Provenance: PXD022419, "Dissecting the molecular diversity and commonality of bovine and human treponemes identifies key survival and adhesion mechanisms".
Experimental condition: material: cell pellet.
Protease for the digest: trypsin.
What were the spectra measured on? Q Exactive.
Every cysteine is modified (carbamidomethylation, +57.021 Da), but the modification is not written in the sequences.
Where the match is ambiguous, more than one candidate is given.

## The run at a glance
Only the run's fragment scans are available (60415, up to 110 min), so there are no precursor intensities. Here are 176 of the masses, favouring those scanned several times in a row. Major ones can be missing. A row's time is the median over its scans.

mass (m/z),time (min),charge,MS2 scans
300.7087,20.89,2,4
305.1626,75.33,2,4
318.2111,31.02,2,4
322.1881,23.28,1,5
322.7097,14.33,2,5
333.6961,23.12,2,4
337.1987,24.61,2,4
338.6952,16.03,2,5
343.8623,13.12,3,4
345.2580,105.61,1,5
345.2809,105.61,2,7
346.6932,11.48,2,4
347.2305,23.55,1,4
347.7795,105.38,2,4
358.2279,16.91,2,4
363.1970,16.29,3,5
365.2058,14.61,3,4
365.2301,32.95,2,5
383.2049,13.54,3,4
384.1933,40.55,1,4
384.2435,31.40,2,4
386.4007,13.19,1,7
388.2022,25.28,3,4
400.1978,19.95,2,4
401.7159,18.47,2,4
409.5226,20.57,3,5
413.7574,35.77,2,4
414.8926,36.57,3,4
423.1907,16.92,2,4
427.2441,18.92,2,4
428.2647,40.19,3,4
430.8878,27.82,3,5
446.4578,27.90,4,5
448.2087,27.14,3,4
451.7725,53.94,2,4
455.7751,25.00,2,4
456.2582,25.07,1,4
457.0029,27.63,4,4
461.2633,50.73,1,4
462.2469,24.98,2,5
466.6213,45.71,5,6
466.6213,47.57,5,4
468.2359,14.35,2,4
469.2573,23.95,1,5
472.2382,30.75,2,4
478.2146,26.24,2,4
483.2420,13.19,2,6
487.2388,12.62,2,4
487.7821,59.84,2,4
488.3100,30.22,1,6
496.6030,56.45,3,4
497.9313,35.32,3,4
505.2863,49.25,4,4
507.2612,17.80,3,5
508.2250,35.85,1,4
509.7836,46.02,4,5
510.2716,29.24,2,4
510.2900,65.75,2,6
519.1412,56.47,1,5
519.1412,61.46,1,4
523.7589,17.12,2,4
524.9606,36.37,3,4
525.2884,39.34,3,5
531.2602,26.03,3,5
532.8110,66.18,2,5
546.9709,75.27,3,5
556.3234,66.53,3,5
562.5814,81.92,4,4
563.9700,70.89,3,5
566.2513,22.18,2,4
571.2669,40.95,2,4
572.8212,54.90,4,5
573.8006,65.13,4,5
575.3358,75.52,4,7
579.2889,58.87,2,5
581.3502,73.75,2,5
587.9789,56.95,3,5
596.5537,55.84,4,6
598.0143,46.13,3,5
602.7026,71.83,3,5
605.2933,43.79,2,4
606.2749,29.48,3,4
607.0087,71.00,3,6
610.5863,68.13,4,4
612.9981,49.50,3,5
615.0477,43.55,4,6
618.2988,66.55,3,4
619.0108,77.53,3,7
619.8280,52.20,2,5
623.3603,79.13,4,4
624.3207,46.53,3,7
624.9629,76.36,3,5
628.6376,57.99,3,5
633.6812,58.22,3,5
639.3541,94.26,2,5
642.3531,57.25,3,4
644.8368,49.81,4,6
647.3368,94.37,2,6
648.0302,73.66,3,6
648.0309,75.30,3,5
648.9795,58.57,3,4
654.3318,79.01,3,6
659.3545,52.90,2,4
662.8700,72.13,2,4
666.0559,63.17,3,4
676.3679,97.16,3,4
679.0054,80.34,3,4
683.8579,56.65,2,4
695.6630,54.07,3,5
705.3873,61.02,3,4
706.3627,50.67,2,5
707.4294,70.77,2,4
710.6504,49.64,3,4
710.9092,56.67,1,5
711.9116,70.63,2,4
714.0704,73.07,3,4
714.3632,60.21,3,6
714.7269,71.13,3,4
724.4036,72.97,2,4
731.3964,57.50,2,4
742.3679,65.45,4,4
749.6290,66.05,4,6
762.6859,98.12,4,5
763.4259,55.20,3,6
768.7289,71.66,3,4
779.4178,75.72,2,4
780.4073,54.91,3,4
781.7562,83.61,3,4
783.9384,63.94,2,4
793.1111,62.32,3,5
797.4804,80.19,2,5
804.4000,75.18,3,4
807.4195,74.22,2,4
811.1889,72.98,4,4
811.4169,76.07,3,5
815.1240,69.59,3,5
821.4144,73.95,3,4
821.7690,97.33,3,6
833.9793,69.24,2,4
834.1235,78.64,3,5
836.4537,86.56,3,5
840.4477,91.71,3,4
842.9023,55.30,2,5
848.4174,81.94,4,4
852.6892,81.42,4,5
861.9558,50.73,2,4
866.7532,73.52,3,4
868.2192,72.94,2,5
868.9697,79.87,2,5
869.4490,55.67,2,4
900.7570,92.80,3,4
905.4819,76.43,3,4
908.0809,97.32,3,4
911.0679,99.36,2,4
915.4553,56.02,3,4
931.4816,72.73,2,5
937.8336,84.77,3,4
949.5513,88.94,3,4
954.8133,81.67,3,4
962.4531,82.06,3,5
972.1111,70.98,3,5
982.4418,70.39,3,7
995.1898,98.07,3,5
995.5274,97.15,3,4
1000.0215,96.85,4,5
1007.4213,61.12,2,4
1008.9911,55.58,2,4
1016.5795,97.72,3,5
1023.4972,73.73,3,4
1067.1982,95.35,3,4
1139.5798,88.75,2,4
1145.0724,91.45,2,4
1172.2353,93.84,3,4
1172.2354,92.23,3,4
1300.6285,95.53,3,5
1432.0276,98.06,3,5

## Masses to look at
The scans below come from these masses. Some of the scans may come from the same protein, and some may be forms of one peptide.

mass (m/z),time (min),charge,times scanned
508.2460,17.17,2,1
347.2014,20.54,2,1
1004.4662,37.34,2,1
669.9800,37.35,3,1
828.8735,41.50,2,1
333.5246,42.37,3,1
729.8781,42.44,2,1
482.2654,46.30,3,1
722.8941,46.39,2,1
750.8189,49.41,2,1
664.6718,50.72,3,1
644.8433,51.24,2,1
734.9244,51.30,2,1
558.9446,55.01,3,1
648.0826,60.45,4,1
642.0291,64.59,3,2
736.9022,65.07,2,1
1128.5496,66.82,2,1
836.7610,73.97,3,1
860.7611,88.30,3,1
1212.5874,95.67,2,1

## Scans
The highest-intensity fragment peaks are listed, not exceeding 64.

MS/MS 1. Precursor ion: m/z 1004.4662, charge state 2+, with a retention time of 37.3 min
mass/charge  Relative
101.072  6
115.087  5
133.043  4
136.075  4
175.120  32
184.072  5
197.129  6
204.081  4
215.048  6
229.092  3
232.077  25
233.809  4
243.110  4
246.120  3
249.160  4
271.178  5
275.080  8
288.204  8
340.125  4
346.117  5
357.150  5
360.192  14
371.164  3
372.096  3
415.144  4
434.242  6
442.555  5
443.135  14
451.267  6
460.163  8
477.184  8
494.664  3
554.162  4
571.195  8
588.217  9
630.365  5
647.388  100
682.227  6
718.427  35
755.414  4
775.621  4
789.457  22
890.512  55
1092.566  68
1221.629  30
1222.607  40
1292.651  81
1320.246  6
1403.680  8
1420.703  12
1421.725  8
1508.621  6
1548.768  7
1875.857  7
Ions assigned:
y5	647.39
y12	1292.65
y10	1092.57
y8	890.51
y6	718.43
y1	175.12
b2	232.08
y7	789.46
b4-NH3	443.14
int PVY	360.19
y13	1420.70
b5	588.22
y13-NH3	1403.68
b5-NH3	571.20
b4	460.16
y2	288.20
int CN	275.08
y14	1548.77
y3	451.27
int PV	197.13
Imm-Q	101.07
y3-NH3	434.24
int NNQ	357.15
y2-NH3	271.18
b3	346.12
y5-NH3	630.37
a2	204.08
Imm-C(cam)	133.04
Imm-Y	136.08
int NQ	243.11
int NN	229.09
Rank 1: ACNNQQAESDTAAPVYIR (confidence 99%)
Source protein: Universal bacterial protein YeaZ (yeaZ, A0A0B7GSZ8, Treponema phagedenis)

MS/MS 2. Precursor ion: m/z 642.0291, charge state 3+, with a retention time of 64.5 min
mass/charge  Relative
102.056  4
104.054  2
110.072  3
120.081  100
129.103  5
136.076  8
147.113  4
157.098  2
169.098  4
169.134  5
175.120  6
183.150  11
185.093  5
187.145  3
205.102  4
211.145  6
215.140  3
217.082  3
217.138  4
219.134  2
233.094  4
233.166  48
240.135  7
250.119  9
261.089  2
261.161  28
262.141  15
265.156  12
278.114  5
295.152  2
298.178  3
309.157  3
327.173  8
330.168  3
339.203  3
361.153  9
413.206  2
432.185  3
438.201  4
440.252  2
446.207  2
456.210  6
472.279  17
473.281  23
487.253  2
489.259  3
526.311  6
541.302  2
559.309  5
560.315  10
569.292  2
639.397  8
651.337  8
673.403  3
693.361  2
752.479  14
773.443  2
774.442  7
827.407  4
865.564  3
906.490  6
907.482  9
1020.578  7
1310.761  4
Ions assigned:
Imm-F	120.08
y6	752.48
y5	639.40
y1	175.12
y4	526.31
y11	1310.76
int PLQ	339.20
y7	865.56
Imm-H	110.07
int SPL	298.18
b7-H2O	693.36
int PLQT	440.25
y2-NH3	295.15
int PSNF	446.21
Rank 1: SSPLQTPSNFILLTIHR (confidence 90%)
Source protein: UDP-2,3-diacetamido-2,3-dideoxy-D-glucuronate 2-epimerase (wbpI, A0A0B7H0F6, Treponema phagedenis)

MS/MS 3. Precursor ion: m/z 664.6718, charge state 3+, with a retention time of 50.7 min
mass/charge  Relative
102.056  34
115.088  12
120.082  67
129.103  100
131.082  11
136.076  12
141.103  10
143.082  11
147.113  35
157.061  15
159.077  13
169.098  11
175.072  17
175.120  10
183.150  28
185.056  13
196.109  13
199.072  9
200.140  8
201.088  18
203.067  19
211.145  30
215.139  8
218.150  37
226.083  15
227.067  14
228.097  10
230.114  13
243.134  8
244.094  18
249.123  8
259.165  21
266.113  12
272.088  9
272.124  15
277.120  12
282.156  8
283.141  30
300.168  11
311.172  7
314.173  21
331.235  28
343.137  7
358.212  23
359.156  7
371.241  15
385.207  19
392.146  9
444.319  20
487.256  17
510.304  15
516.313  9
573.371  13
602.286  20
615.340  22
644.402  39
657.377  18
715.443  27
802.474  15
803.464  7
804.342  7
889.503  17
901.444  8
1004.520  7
Ions assigned:
y1-H2O	129.10
Imm-F	120.08
y6	644.40
y2	218.15
y1	147.11
Imm-E	102.06
b3-NH3	283.14
y3	331.24
y7	715.44
int PLF	358.21
int AEL	314.17
int PLFED	602.29
y4	444.32
int AAEL	385.21
b6	657.38
y9	889.50
int PLFE	487.26
y8	802.47
b5	510.30
int AAE	272.12
int SAA	230.11
y5	573.37
b3	300.17
int FED	392.15
y2-H2O	200.14
b8	901.44
b3-H2O	282.16
y10	1004.52
int SAAE	359.16
Rank 1: NGKPLFEDSDSSAAELLAK (confidence 99%)
Source protein: Universal bacterial protein YeaZ (yeaZ, A0A0B7GSZ8, Treponema phagedenis)

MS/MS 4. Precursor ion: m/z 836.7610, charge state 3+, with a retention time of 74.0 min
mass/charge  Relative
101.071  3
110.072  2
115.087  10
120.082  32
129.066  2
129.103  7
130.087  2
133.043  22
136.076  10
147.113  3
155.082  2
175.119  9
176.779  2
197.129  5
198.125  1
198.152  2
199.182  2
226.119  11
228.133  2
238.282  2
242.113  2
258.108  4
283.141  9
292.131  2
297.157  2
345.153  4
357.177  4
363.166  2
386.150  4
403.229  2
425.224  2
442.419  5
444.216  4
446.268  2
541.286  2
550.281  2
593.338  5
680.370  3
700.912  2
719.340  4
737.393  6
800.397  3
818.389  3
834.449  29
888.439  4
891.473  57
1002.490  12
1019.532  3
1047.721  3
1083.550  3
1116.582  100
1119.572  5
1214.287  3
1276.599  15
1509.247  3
Ions assigned:
y11	1116.58
y9	891.47
Imm-F	120.08
y8	834.45
Imm-C(cam)	133.04
y12	1276.60
y10-NH3	1002.49
int PQ	226.12
int PQG	283.14
y1	175.12
y7	737.39
y5	593.34
b11	1119.57
b7	719.34
int VQE	357.18
int CPQ	386.15
int QE	258.11
b4-H2O	345.15
a2	101.07
y10	1019.53
y6	680.37
b8-H2O	800.40
int GP	155.08
b2	129.07
y4	446.27
b4	363.17
y11-NH3 2+	550.28
int GFS	292.13
int PGS	242.11
int VQ	228.13
int PQ-CO	198.13
Rank 1: AGFSVQEVSTLICPQGPGSFTGLR (confidence 99%)
Source protein: Universal bacterial protein YeaZ (yeaZ, A0A0B7GSZ8, Treponema phagedenis)

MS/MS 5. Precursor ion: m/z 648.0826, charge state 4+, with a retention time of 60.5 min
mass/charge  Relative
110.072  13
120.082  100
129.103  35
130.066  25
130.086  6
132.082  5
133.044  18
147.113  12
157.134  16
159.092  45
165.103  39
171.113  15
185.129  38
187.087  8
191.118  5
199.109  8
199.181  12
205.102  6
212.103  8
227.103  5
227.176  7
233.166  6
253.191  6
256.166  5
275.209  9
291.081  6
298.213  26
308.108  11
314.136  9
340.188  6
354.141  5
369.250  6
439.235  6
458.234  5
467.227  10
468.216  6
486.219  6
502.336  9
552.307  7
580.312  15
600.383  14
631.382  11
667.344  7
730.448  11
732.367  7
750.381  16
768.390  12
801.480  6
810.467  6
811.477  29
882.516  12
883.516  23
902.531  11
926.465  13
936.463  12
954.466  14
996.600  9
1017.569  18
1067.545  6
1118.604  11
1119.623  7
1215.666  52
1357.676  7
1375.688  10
Ions assigned:
Imm-F	120.08
y11	1215.67
Imm-W	159.09
y1-H2O	129.10
y9	1017.57
Imm-C(cam)	133.04
b7-H2O	750.38
int AV	171.11
b5	580.31
b8	954.47
Imm-H	110.07
b7	768.39
b8-H2O	936.46
y1	147.11
int FC	308.11
y8	902.53
y6	730.45
y5	631.38
y10	1118.60
y12	1375.69
b4	467.23
y2	275.21
int PTD	314.14
y4	502.34
int PT	199.11
y12-H2O	1357.68
b6	667.34
b9	1067.55
y7	801.48
y1-NH3	130.09
a4	439.24
int PTDTA	486.22
int TDH	354.14
Rank 1: LTDHLSTWLFCPTDTAVENLKK (confidence 99%)
Source protein: UDP-2,3-diacetamido-2,3-dideoxy-D-glucuronate 2-epimerase (wbpI, A0A0B7H0F6, Treponema phagedenis)

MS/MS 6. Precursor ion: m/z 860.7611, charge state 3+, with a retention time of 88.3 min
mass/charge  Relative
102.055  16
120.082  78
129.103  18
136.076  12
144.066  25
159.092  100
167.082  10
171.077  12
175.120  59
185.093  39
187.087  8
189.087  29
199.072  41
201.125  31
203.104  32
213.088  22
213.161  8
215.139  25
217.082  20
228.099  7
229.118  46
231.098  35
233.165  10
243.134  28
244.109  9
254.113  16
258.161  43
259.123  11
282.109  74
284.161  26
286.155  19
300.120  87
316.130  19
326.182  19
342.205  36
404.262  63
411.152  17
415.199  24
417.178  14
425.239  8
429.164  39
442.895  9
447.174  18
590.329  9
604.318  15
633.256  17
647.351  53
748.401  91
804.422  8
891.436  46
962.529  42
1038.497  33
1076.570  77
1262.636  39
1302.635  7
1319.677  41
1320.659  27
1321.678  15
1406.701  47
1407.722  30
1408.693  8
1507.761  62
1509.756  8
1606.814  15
Ions assigned:
Imm-W	159.09
y7	748.40
b3-H2O	300.12
y10	1076.57
y3	404.26
y14	1507.76
y1	175.12
y6	647.35
y13	1406.70
int VE	229.12
int WV-CO	258.16
y9	962.53
b2-H2O	199.07
y12	1319.68
y11	1262.64
int TT-H2O	185.09
b4-H2O	429.16
int VEL	342.21
int TE	231.10
int TT	203.10
int VT	201.13
a2	189.09
int EL	243.13
int TL	215.14
int EWV	415.20
int TE-H2O	213.09
b2	217.08
int EW	316.13
int WV	286.16
b4	447.17
b5	633.26
Imm-E	102.06
y15	1606.81
int TEW	417.18
int GW	244.11
y5	590.33
int LV	213.16
y12-NH3	1302.64
Rank 1: DTTEWVELVTSGWNTLTGADTKR (confidence 99%)
Source protein: UDP-2,3-diacetamido-2,3-dideoxy-D-glucuronate 2-epimerase (wbpI, A0A0B7H0F6, Treponema phagedenis)

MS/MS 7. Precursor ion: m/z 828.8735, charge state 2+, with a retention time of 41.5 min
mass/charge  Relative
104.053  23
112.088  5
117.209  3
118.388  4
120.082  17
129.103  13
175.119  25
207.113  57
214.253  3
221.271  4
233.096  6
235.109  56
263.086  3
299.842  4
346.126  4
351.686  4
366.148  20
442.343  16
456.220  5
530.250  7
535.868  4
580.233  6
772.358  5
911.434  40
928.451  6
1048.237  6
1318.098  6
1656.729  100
Ions assigned:
precursor	1656.73
a2	207.11
b2	235.11
y7-NH3	911.43
y1	175.12
Imm-M	104.05
b3	366.15
Imm-F	120.08
y8 2+	530.25
int MT	233.10
y7	928.45
b5-H2O	580.23
Imm-R-NH3	112.09
y7-NH3 2+	456.22
int MM	263.09
Rank 1: SFMMTMPEEQNRR (confidence 90%)
Source protein: UDP-2,3-diacetamido-2,3-dideoxy-D-glucuronate 2-epimerase (wbpI, A0A0B7H0F6, Treponema phagedenis)

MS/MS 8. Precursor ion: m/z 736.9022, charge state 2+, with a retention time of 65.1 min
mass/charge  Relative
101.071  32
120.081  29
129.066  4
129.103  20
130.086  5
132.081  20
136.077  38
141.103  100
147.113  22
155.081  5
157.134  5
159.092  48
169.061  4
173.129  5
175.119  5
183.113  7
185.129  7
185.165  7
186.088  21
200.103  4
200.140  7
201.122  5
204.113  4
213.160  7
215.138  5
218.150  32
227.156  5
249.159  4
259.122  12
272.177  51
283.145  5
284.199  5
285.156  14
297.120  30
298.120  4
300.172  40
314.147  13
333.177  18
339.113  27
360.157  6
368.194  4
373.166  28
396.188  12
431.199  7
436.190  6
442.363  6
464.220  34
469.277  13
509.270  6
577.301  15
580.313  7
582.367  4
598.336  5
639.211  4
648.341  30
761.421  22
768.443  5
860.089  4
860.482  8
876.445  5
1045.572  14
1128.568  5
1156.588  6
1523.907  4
Ions assigned:
a2	272.18
Imm-W	159.09
b2	300.17
y4	464.22
Imm-Q	101.07
y2	218.15
y6	648.34
y1	147.11
y7	761.42
y1-H2O	129.10
y3	333.18
y5	577.30
int GQV	285.16
y10	1045.57
int QGQ	314.15
y8	860.48
y2-H2O	200.14
int AIMD	431.20
int IMD	360.16
y2-NH3	201.12
int VLA	284.20
y1-NH3	130.09
Rank 1: LWQGQVLAIMDAK (confidence 99%)
Source protein: Universal bacterial protein YeaZ (yeaZ, A0A0B7GSZ8, Treponema phagedenis)

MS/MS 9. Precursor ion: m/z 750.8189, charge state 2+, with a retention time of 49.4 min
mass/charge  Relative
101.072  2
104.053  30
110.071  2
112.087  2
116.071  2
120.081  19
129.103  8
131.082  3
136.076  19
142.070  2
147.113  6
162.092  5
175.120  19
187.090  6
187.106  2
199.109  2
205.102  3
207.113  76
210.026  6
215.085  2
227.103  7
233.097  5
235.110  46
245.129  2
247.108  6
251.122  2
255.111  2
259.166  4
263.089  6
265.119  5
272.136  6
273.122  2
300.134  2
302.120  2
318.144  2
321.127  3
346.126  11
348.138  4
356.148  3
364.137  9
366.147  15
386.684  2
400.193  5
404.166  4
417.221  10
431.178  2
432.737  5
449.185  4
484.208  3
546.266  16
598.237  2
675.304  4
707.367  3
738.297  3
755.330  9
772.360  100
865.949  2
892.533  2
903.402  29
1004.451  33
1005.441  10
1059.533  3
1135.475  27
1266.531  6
Relative to scan 7, this peptide measures about 156.11 Da lighter. The peaks in common include that scan's b2, b3 and y1.
Ions assigned:
y6	772.36
a2	207.11
b2	235.11
y8	1004.45
Imm-M	104.05
y7	903.40
y9	1135.48
Imm-F	120.08
y1	175.12
y4	546.27
b3	366.15
int MMT-H2O	346.13
y3	417.22
y6-NH3	755.33
int MMT	364.14
int PE	227.10
y2-NH3	272.14
y10	1266.53
int MM	263.09
int MT	233.10
y3-NH3	400.19
y5	675.30
b3-H2O	348.14
int PEE	356.15
int MT-CO	205.10
int PEEQ	484.21
y6 2+	386.68
Imm-Q	101.07
Imm-R-NH3	112.09
b5	598.24
int MT-H2O	215.09
int PE-CO	199.11
Rank 1: SFMMTMPEEQNR (confidence 99%)
Source protein: UDP-2,3-diacetamido-2,3-dideoxy-D-glucuronate 2-epimerase (wbpI, A0A0B7H0F6, Treponema phagedenis)

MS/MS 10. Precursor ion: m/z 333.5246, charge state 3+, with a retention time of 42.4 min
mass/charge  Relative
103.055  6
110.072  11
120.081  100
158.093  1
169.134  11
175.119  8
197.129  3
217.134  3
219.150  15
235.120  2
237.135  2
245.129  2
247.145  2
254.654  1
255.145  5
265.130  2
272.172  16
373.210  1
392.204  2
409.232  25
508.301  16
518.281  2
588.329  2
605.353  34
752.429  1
Ions assigned:
Imm-F	120.08
y5	605.35
y3	409.23
y4	508.30
y2	272.17
a2	219.15
Imm-H	110.07
int PV-CO	169.13
y1	175.12
y2-NH3	255.15
int PV	197.13
int FP-CO	217.13
y3-NH3	392.20
int VH	237.14
int FP	245.13
y5-NH3	588.33
b2	247.15
int HP	235.12
y4 2+	254.65
y6	752.43
y1-NH3	158.09
Rank 1: FVFPVHPR (confidence 99%)
Source protein: UDP-2,3-diacetamido-2,3-dideoxy-D-glucuronate 2-epimerase (wbpI, A0A0B7H0F6, Treponema phagedenis)

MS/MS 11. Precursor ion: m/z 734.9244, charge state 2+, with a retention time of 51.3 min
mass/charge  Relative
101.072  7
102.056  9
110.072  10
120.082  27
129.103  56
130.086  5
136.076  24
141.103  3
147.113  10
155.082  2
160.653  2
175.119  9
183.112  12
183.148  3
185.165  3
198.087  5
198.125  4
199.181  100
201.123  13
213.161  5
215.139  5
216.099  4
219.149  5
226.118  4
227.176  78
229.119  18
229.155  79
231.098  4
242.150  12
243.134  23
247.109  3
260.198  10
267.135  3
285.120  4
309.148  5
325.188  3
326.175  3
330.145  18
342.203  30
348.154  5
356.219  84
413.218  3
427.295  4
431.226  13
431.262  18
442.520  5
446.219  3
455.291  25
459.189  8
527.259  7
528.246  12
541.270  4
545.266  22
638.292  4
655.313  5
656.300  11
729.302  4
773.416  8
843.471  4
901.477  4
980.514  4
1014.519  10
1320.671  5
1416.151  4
Ions assigned:
a2	199.18
b3	356.22
y2	229.16
b2	227.18
int IEV	342.20
b4	455.29
int IE	243.13
int EV	229.12
int EV-CO	201.12
int TSKN	431.23
int LQ	242.15
Imm-E	102.06
y8	773.42
Imm-Q	101.07
int GGT-H2O	198.09
int VL	213.16
int IE-CO	215.14
y9	901.48
int GGT	216.10
a4	427.30
y3-NH3	326.18
int VL-CO	185.17
y3-H2O	325.19
Rank 1: IIEVLQGGTSKNPL (confidence 90%)
Source protein: UDP-2,3-diacetamido-2,3-dideoxy-D-glucuronate 2-epimerase (wbpI, A0A0B7H0F6, Treponema phagedenis)

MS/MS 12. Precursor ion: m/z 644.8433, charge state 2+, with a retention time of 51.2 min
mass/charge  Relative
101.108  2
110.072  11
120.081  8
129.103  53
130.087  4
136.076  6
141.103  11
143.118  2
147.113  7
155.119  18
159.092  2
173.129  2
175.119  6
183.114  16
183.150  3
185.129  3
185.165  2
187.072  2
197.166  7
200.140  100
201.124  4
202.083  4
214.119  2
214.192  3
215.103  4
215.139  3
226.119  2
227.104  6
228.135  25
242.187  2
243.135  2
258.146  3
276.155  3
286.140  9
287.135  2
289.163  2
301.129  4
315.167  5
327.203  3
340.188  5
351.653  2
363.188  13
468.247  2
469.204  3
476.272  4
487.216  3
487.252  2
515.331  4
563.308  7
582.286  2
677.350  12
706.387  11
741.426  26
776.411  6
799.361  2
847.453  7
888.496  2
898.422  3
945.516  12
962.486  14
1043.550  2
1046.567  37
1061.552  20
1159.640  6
Ions assigned:
a2	200.14
y1-H2O	129.10
b2	228.14
y10	1061.55
int SL-H2O	183.11
y9	962.49
y3	363.19
y6	677.35
int VDA	286.14
y1	147.11
y8	847.45
y5	563.31
y7	776.41
int NSL	315.17
y1-NH3	130.09
y4	476.27
int NS	202.08
int VD	215.10
int SL	201.12
y2	276.16
y2-H2O	258.15
b3	327.20
Imm-K	101.11
int SL-CO	173.13
int VN	214.12
int DA	187.07
y10-H2O	1043.55
Rank 1: NIVDAVNSLSEK (confidence 99%)
Source protein: UDP-2,3-diacetamido-2,3-dideoxy-D-glucuronate 2-epimerase (wbpI, A0A0B7H0F6, Treponema phagedenis)
Likely also present: KITGFPEILGGR (2+), giving y1 175.12, b2 242.19, y3 289.16, y5 515.33, y7 741.43, y8 888.50, y9 945.52, y10 1046.57

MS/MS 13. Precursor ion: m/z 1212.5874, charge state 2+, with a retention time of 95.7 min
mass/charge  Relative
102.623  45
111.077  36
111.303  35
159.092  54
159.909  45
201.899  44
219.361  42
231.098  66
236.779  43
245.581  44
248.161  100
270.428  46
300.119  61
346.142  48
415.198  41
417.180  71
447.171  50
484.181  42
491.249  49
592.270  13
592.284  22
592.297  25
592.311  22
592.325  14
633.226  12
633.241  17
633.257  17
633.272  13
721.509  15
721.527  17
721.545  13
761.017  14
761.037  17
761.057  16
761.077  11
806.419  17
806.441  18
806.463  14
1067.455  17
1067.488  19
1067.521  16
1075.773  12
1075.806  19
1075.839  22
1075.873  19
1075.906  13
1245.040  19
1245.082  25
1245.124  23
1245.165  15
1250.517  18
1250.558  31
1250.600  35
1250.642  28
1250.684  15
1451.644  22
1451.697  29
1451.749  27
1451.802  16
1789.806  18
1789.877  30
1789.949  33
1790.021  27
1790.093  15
Against scan 6, the neutral mass is about 156.10 Da lighter. Recurring here: that scan's b4 and b5. Shifted by that mass: that scan's y3 to 248.16 (y2 here), y6 to 491.25 (y5 here), y7 to 592.30 (y6 here), y9 to 806.42 (y8 here), y13 to 1250.60 (y12 here).
Ions assigned:
y2	248.16
int TEW	417.18
b3-H2O	300.12
Imm-W	159.09
b4	447.17
y5	491.25
int EWV	415.20
y12	1250.60
y6	592.30
b5	633.26
y8	806.42
Rank 1: DTTEWVELVTSGWNTLTGADTK (confidence 90%)
Source protein: UDP-2,3-diacetamido-2,3-dideoxy-D-glucuronate 2-epimerase (wbpI, A0A0B7H0F6, Treponema phagedenis)

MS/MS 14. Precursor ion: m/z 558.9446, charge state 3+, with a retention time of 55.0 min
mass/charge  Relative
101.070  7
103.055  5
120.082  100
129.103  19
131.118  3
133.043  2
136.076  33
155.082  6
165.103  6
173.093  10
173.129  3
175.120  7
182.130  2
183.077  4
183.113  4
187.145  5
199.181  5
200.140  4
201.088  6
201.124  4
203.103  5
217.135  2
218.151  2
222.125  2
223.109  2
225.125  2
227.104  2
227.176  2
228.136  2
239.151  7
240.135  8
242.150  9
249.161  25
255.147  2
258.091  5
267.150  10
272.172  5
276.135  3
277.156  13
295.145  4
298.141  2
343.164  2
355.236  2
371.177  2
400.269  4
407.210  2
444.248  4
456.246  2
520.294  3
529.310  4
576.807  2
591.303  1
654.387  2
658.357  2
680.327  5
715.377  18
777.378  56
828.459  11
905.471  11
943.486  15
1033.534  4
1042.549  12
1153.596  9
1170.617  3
Ions assigned:
Imm-F	120.08
y6	777.38
y7	905.47
a2	173.09
Imm-Q	101.07
y1	175.12
b2	201.09
y5	680.33
y8	1033.53
b2-H2O	183.08
y4	520.29
y3	407.21
Imm-C(cam)	133.04
int PCI	371.18
Rank 1: EAFFFQKPCITMR (confidence 99%)
Source protein: UDP-2,3-diacetamido-2,3-dideoxy-D-glucuronate 2-epimerase (wbpI, A0A0B7H0F6, Treponema phagedenis)
Likely also present: LYILQVDIGEEKPR (3+), giving y2 272.17, b2 277.16, y3 400.27, y4 529.31, y5 658.36, y6 715.38, y7 828.46, y8 943.49, y10 1170.62

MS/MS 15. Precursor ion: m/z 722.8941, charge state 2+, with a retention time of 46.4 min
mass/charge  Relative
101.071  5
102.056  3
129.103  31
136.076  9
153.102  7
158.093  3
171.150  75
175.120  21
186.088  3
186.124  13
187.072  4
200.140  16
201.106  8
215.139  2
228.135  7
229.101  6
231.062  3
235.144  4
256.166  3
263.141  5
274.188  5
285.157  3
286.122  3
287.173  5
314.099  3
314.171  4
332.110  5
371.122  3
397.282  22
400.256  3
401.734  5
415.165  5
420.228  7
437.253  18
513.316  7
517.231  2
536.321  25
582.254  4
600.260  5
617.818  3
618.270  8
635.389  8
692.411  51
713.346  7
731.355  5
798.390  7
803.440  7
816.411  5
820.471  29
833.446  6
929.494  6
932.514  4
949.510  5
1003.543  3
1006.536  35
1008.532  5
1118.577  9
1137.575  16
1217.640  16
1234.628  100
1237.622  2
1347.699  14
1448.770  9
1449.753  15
Against scan 12, this peptide measures about 156.10 Da heavier. Recurring here: that scan's b2. Shifted by that mass: scan 12's y6 to 833.45 (y7 here), y7 to 932.51 (y8 here), y8 to 1003.54 (y9 here), y9 to 1118.58 (y10 here), y10 to 1217.64 (y11 here).
Ions assigned:
y1	175.12
a2	200.14
y11	1217.64
y10	1118.58
b2	228.14
y7	833.45
y7-NH3	816.41
y8	932.51
y1-NH3	158.09
Imm-E	102.06
y9	1003.54
Rank 1: NIVDAVNSLSEKR (confidence 90%)
Source protein: UDP-2,3-diacetamido-2,3-dideoxy-D-glucuronate 2-epimerase (wbpI, A0A0B7H0F6, Treponema phagedenis)
Likely also present: VVDDTGKTLPMGEQGVVYVR (3+), giving y2 274.19, b3 314.17, y3 437.25, y4 536.32, y5 635.39, y6 692.41, y7 820.47, b9 929.49, y8 949.51, y9 1006.54, y10 1137.58, y11 1234.63, y12 1347.70

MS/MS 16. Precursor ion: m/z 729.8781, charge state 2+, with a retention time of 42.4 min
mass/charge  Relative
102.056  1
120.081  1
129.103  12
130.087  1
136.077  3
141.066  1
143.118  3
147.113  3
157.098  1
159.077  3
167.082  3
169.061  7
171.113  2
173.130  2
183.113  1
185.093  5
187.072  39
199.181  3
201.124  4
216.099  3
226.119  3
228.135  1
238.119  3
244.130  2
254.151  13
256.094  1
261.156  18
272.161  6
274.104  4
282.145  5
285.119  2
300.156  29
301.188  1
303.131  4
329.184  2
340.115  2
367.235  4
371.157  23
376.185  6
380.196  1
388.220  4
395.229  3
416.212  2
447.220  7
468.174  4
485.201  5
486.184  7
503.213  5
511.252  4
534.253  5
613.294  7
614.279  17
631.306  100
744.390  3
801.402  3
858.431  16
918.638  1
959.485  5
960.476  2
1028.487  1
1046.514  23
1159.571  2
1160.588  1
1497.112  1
Ions assigned:
y6	631.31
b2	187.07
b3	300.16
y11	1046.51
int PSAD	371.16
y2	261.16
y6-NH3	614.28
y9	858.43
y1-H2O	129.10
b2-H2O	169.06
y6-H2O	613.29
y4	447.22
y3	376.19
a3	272.16
b3-H2O	282.15
y10	959.49
y5	534.25
int PSADN	485.20
int PS	185.09
int STGG	303.13
int IS	201.12
int SAD	274.10
y1	147.11
a2	159.08
int PS-H2O	167.08
y7	744.39
int TGG	216.10
b4-H2O	395.23
int GI-CO	143.12
y2-NH3	244.13
int GI	171.11
int TGGI	329.18
int IS-CO	173.13
y1-NH3	130.09
int GGI	228.14
int IS-H2O	183.11
int SAD-H2O	256.09
int PS-CO	157.10
a1	102.06
Rank 1: EGIISTGGIPSADNK (confidence 99%)
Source protein: UDP-2,3-diacetamido-2,3-dideoxy-D-glucuronate 2-epimerase (wbpI, A0A0B7H0F6, Treponema phagedenis)

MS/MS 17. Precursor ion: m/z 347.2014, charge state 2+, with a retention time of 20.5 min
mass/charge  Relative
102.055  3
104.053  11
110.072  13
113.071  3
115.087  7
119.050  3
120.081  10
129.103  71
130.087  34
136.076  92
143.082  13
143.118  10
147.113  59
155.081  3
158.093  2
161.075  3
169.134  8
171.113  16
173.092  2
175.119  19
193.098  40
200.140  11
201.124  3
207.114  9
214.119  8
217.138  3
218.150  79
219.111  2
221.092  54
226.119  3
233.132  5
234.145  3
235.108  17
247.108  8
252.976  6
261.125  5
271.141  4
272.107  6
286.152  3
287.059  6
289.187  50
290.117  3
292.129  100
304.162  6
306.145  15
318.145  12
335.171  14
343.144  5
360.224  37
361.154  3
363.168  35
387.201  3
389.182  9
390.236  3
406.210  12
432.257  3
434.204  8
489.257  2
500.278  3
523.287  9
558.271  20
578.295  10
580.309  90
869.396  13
Ions assigned:
int GYA	292.13
Imm-Y	136.08
y6	580.31
y2	218.15
y1-H2O	129.10
y1	147.11
int GY	221.09
y3	289.19
int GY-CO	193.10
y4	360.22
int GYAA	363.17
y1-NH3	130.09
int YA	235.11
b2	171.11
int YAA	306.15
int AA	143.08
y2-H2O	200.14
a2	143.12
y5	523.29
int YA-CO	207.11
int AAA	214.12
int AA-CO	115.09
y2-NH3	201.12
b4-H2O	387.20
Rank 1: IGYAAAK (confidence 99%)
Source protein: Universal bacterial protein YeaZ (yeaZ, A0A0B7GSZ8, Treponema phagedenis)

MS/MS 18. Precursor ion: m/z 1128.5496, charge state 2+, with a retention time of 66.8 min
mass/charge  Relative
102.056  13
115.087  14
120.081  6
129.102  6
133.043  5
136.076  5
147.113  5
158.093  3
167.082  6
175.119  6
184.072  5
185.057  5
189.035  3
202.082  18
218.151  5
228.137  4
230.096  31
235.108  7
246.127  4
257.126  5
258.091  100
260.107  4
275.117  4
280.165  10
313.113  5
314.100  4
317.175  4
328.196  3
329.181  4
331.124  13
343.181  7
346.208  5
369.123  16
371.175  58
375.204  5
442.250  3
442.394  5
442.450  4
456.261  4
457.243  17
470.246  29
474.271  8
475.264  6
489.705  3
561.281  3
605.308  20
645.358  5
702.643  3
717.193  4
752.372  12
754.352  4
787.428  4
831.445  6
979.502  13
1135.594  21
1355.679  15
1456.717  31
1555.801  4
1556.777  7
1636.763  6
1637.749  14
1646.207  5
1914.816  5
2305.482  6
Ions assigned:
int PCI	371.18
y13	1456.72
int PCIV	470.25
y10	1135.59
y5	605.31
b2	202.08
y4-NH3	457.24
y12	1355.68
Imm-E	102.06
y8	979.50
b3	331.12
y6	752.37
y4	474.27
Imm-F	120.08
y1-H2O	129.10
int NLF	375.20
b2-H2O	184.07
y3	346.21
b2-NH3	185.06
Imm-Y	136.08
y2	218.15
b3-H2O	313.11
Imm-C(cam)	133.04
y1	147.11
y14	1555.80
y3-NH3	329.18
b3-NH3	314.10
y3-H2O	328.20
Rank 1: NSEPCIVTGYGVNLFMQQAK (confidence 99%)
Source protein: Universal bacterial protein YeaZ (yeaZ, A0A0B7GSZ8, Treponema phagedenis)

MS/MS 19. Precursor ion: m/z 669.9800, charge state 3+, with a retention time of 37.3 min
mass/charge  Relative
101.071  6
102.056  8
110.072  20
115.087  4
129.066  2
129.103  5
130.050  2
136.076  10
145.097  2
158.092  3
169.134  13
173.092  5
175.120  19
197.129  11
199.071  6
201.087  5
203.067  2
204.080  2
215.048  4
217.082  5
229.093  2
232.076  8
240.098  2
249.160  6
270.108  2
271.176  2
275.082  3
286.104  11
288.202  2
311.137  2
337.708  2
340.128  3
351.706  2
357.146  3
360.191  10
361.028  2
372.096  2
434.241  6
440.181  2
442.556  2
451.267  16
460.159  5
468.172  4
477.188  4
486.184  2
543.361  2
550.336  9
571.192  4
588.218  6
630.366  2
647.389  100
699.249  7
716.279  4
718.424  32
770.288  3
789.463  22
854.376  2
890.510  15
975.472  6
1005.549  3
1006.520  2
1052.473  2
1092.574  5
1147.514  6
Same neutral mass as scan 1, in a different charge state and at about the same time. Shared peaks include scan 1's y1, y2, y3, y5, y6, y7, y8 and y10.
Ions assigned:
y5	647.39
y6	718.42
y7	789.46
y1	175.12
y3	451.27
y8	890.51
int PV-CO	169.13
int PV	197.13
int PVY	360.19
Imm-Y	136.08
y4	550.34
Imm-E	102.06
b2	232.08
b6-NH3	699.25
b5	588.22
Imm-Q	101.07
int ES-H2O	199.07
y3-NH3	434.24
int AE	201.09
y10	1092.57
b4	460.16
int TA	173.09
int ES	217.08
b6	716.28
b5-NH3	571.19
b7-NH3	770.29
y1-NH3	158.09
int CN	275.08
int NN	229.09
y5-NH3	630.37
a2	204.08
y2-NH3	271.18
int SD	203.07
y2	288.20
int TA-CO	145.10
Rank 1: ACNNQQAESDTAAPVYIR (confidence 99%)
Source protein: Universal bacterial protein YeaZ (yeaZ, A0A0B7GSZ8, Treponema phagedenis)

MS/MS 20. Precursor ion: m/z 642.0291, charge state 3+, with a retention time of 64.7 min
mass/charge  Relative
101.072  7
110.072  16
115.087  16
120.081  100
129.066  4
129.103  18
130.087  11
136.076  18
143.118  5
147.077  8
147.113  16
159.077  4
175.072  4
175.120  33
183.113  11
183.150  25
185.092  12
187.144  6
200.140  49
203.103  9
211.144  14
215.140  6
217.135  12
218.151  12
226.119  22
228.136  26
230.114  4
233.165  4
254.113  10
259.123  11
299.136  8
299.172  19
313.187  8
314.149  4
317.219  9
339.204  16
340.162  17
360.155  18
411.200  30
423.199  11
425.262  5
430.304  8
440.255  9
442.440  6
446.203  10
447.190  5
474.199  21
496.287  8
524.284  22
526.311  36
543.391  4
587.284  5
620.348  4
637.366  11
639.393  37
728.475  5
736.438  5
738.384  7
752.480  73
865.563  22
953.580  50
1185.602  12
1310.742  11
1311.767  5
The same precursor as scan 2 and at about the same time. Shared peaks include that scan's y1, y4, y5, y6 and y7.
Ions assigned:
Imm-F	120.08
y6	752.48
y5	639.39
y4	526.31
y1	175.12
y7	865.56
Imm-H	110.07
int PLQ	339.20
b3-H2O	254.11
int PSNF	446.20
a2	147.08
int PSN	299.14
Imm-Q	101.07
y3	425.26
b2	175.07
Rank 1: SSPLQTPSNFILLTIHR (confidence 99%)
Source protein: UDP-2,3-diacetamido-2,3-dideoxy-D-glucuronate 2-epimerase (wbpI, A0A0B7H0F6, Treponema phagedenis)

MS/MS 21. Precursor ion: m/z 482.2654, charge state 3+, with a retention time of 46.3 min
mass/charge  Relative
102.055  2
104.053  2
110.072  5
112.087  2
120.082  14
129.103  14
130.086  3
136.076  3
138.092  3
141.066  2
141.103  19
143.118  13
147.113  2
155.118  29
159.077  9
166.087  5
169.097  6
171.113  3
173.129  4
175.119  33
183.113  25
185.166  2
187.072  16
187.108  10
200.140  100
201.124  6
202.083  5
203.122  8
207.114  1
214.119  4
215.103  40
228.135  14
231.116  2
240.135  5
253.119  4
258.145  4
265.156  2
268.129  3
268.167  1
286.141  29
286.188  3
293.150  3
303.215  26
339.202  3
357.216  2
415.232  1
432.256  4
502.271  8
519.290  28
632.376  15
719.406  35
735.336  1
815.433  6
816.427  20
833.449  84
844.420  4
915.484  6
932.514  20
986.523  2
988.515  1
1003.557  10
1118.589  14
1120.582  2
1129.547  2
Same neutral mass as scan 15, at another charge and at about the same time. The peaks in common include scan 15's b2, y1, y7, y8, y9 and y10.
Ions assigned:
a2	200.14
y7	833.45
int VD	215.10
y6	719.41
y1	175.12
int VDA	286.14
y4	519.29
y2	303.22
int SL-H2O	183.11
y8	932.51
y7-NH3	816.43
int DA	187.07
y5	632.38
b2	228.14
y10	1118.59
int AV-CO	143.12
y9	1003.56
int VD-CO	187.11
int DA-CO	159.08
int SL	201.12
y7-H2O	815.43
y8-NH3	915.48
int EK-H2O	240.14
int NS	202.08
y3	432.26
int VN	214.12
int EK	258.15
int SL-CO	173.13
y2-NH3	286.19
int AV	171.11
Imm-R-NH3	112.09
Imm-E	102.06
y9-NH3	986.52
y3-NH3	415.23
Rank 1: NIVDAVNSLSEKR (confidence 99%)
Source protein: UDP-2,3-diacetamido-2,3-dideoxy-D-glucuronate 2-epimerase (wbpI, A0A0B7H0F6, Treponema phagedenis)

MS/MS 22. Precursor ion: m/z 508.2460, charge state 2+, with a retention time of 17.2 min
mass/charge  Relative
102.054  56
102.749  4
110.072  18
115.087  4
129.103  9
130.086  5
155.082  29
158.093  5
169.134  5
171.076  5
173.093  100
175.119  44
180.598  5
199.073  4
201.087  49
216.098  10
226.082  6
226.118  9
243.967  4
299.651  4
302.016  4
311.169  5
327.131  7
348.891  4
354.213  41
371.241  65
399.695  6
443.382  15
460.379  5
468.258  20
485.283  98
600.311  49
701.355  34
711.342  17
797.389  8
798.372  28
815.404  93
Ions assigned:
a2	173.09
y4	485.28
y7	815.40
y3	371.24
Imm-E	102.05
b2	201.09
y5	600.31
y1	175.12
y3-NH3	354.21
y6	701.36
y7-NH3	798.37
y4-NH3	468.26
int NT	216.10
y7-H2O	797.39
int DNP	327.13
y7-NH3 2+	399.70
y1-NH3	158.09
Rank 1: AENTDNPVR (confidence 99%)
Source protein: UDP-2,3-diacetamido-2,3-dideoxy-D-glucuronate 2-epimerase (wbpI, A0A0B7H0F6, Treponema phagedenis)

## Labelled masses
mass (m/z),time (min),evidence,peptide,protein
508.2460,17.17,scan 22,AENTDNPVR,wbpI
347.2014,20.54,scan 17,IGYAAAK,yeaZ
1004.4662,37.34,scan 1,ACNNQQAESDTAAPVYIR,yeaZ
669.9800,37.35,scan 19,ACNNQQAESDTAAPVYIR,yeaZ
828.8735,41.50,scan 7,SFMMTMPEEQNRR,wbpI
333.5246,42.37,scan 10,FVFPVHPR,wbpI
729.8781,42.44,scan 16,EGIISTGGIPSADNK,wbpI
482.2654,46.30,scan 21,NIVDAVNSLSEKR,wbpI
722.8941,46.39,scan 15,NIVDAVNSLSEKR,wbpI
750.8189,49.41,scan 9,SFMMTMPEEQNR,wbpI
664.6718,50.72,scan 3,NGKPLFEDSDSSAAELLAK,yeaZ
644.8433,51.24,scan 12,NIVDAVNSLSEK,wbpI
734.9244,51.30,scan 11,IIEVLQGGTSKNPL,wbpI
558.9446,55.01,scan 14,EAFFFQKPCITMR,wbpI
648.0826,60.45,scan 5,LTDHLSTWLFCPTDTAVENLKK,wbpI
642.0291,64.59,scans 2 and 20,SSPLQTPSNFILLTIHR,wbpI
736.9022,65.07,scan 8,LWQGQVLAIMDAK,yeaZ
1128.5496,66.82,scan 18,NSEPCIVTGYGVNLFMQQAK,yeaZ
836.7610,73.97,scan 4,AGFSVQEVSTLICPQGPGSFTGLR,yeaZ
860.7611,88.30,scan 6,DTTEWVELVTSGWNTLTGADTKR,wbpI
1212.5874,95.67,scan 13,DTTEWVELVTSGWNTLTGADTK,wbpI

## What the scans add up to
- Scans 1, 3, 4, 8, 17, 18 and 19: 6 peptides of Universal bacterial protein YeaZ (yeaZ, A0A0B7GSZ8, Treponema phagedenis). These scans cover residues 49-79, 104-116, 127-145, 148-167 and 195-212 of its 219 residues.
- Scans 2, 5, 6, 7, 9, 10, 11, 12, 13, 14, 15, 16, 20, 21 and 22: 13 peptides of UDP-2,3-diacetamido-2,3-dideoxy-D-glucuronate 2-epimerase (wbpI, A0A0B7H0F6, Treponema phagedenis). These scans cover residues 125-174, 194-219, 222-242, 289-324 and 351-364 of its 364 residues.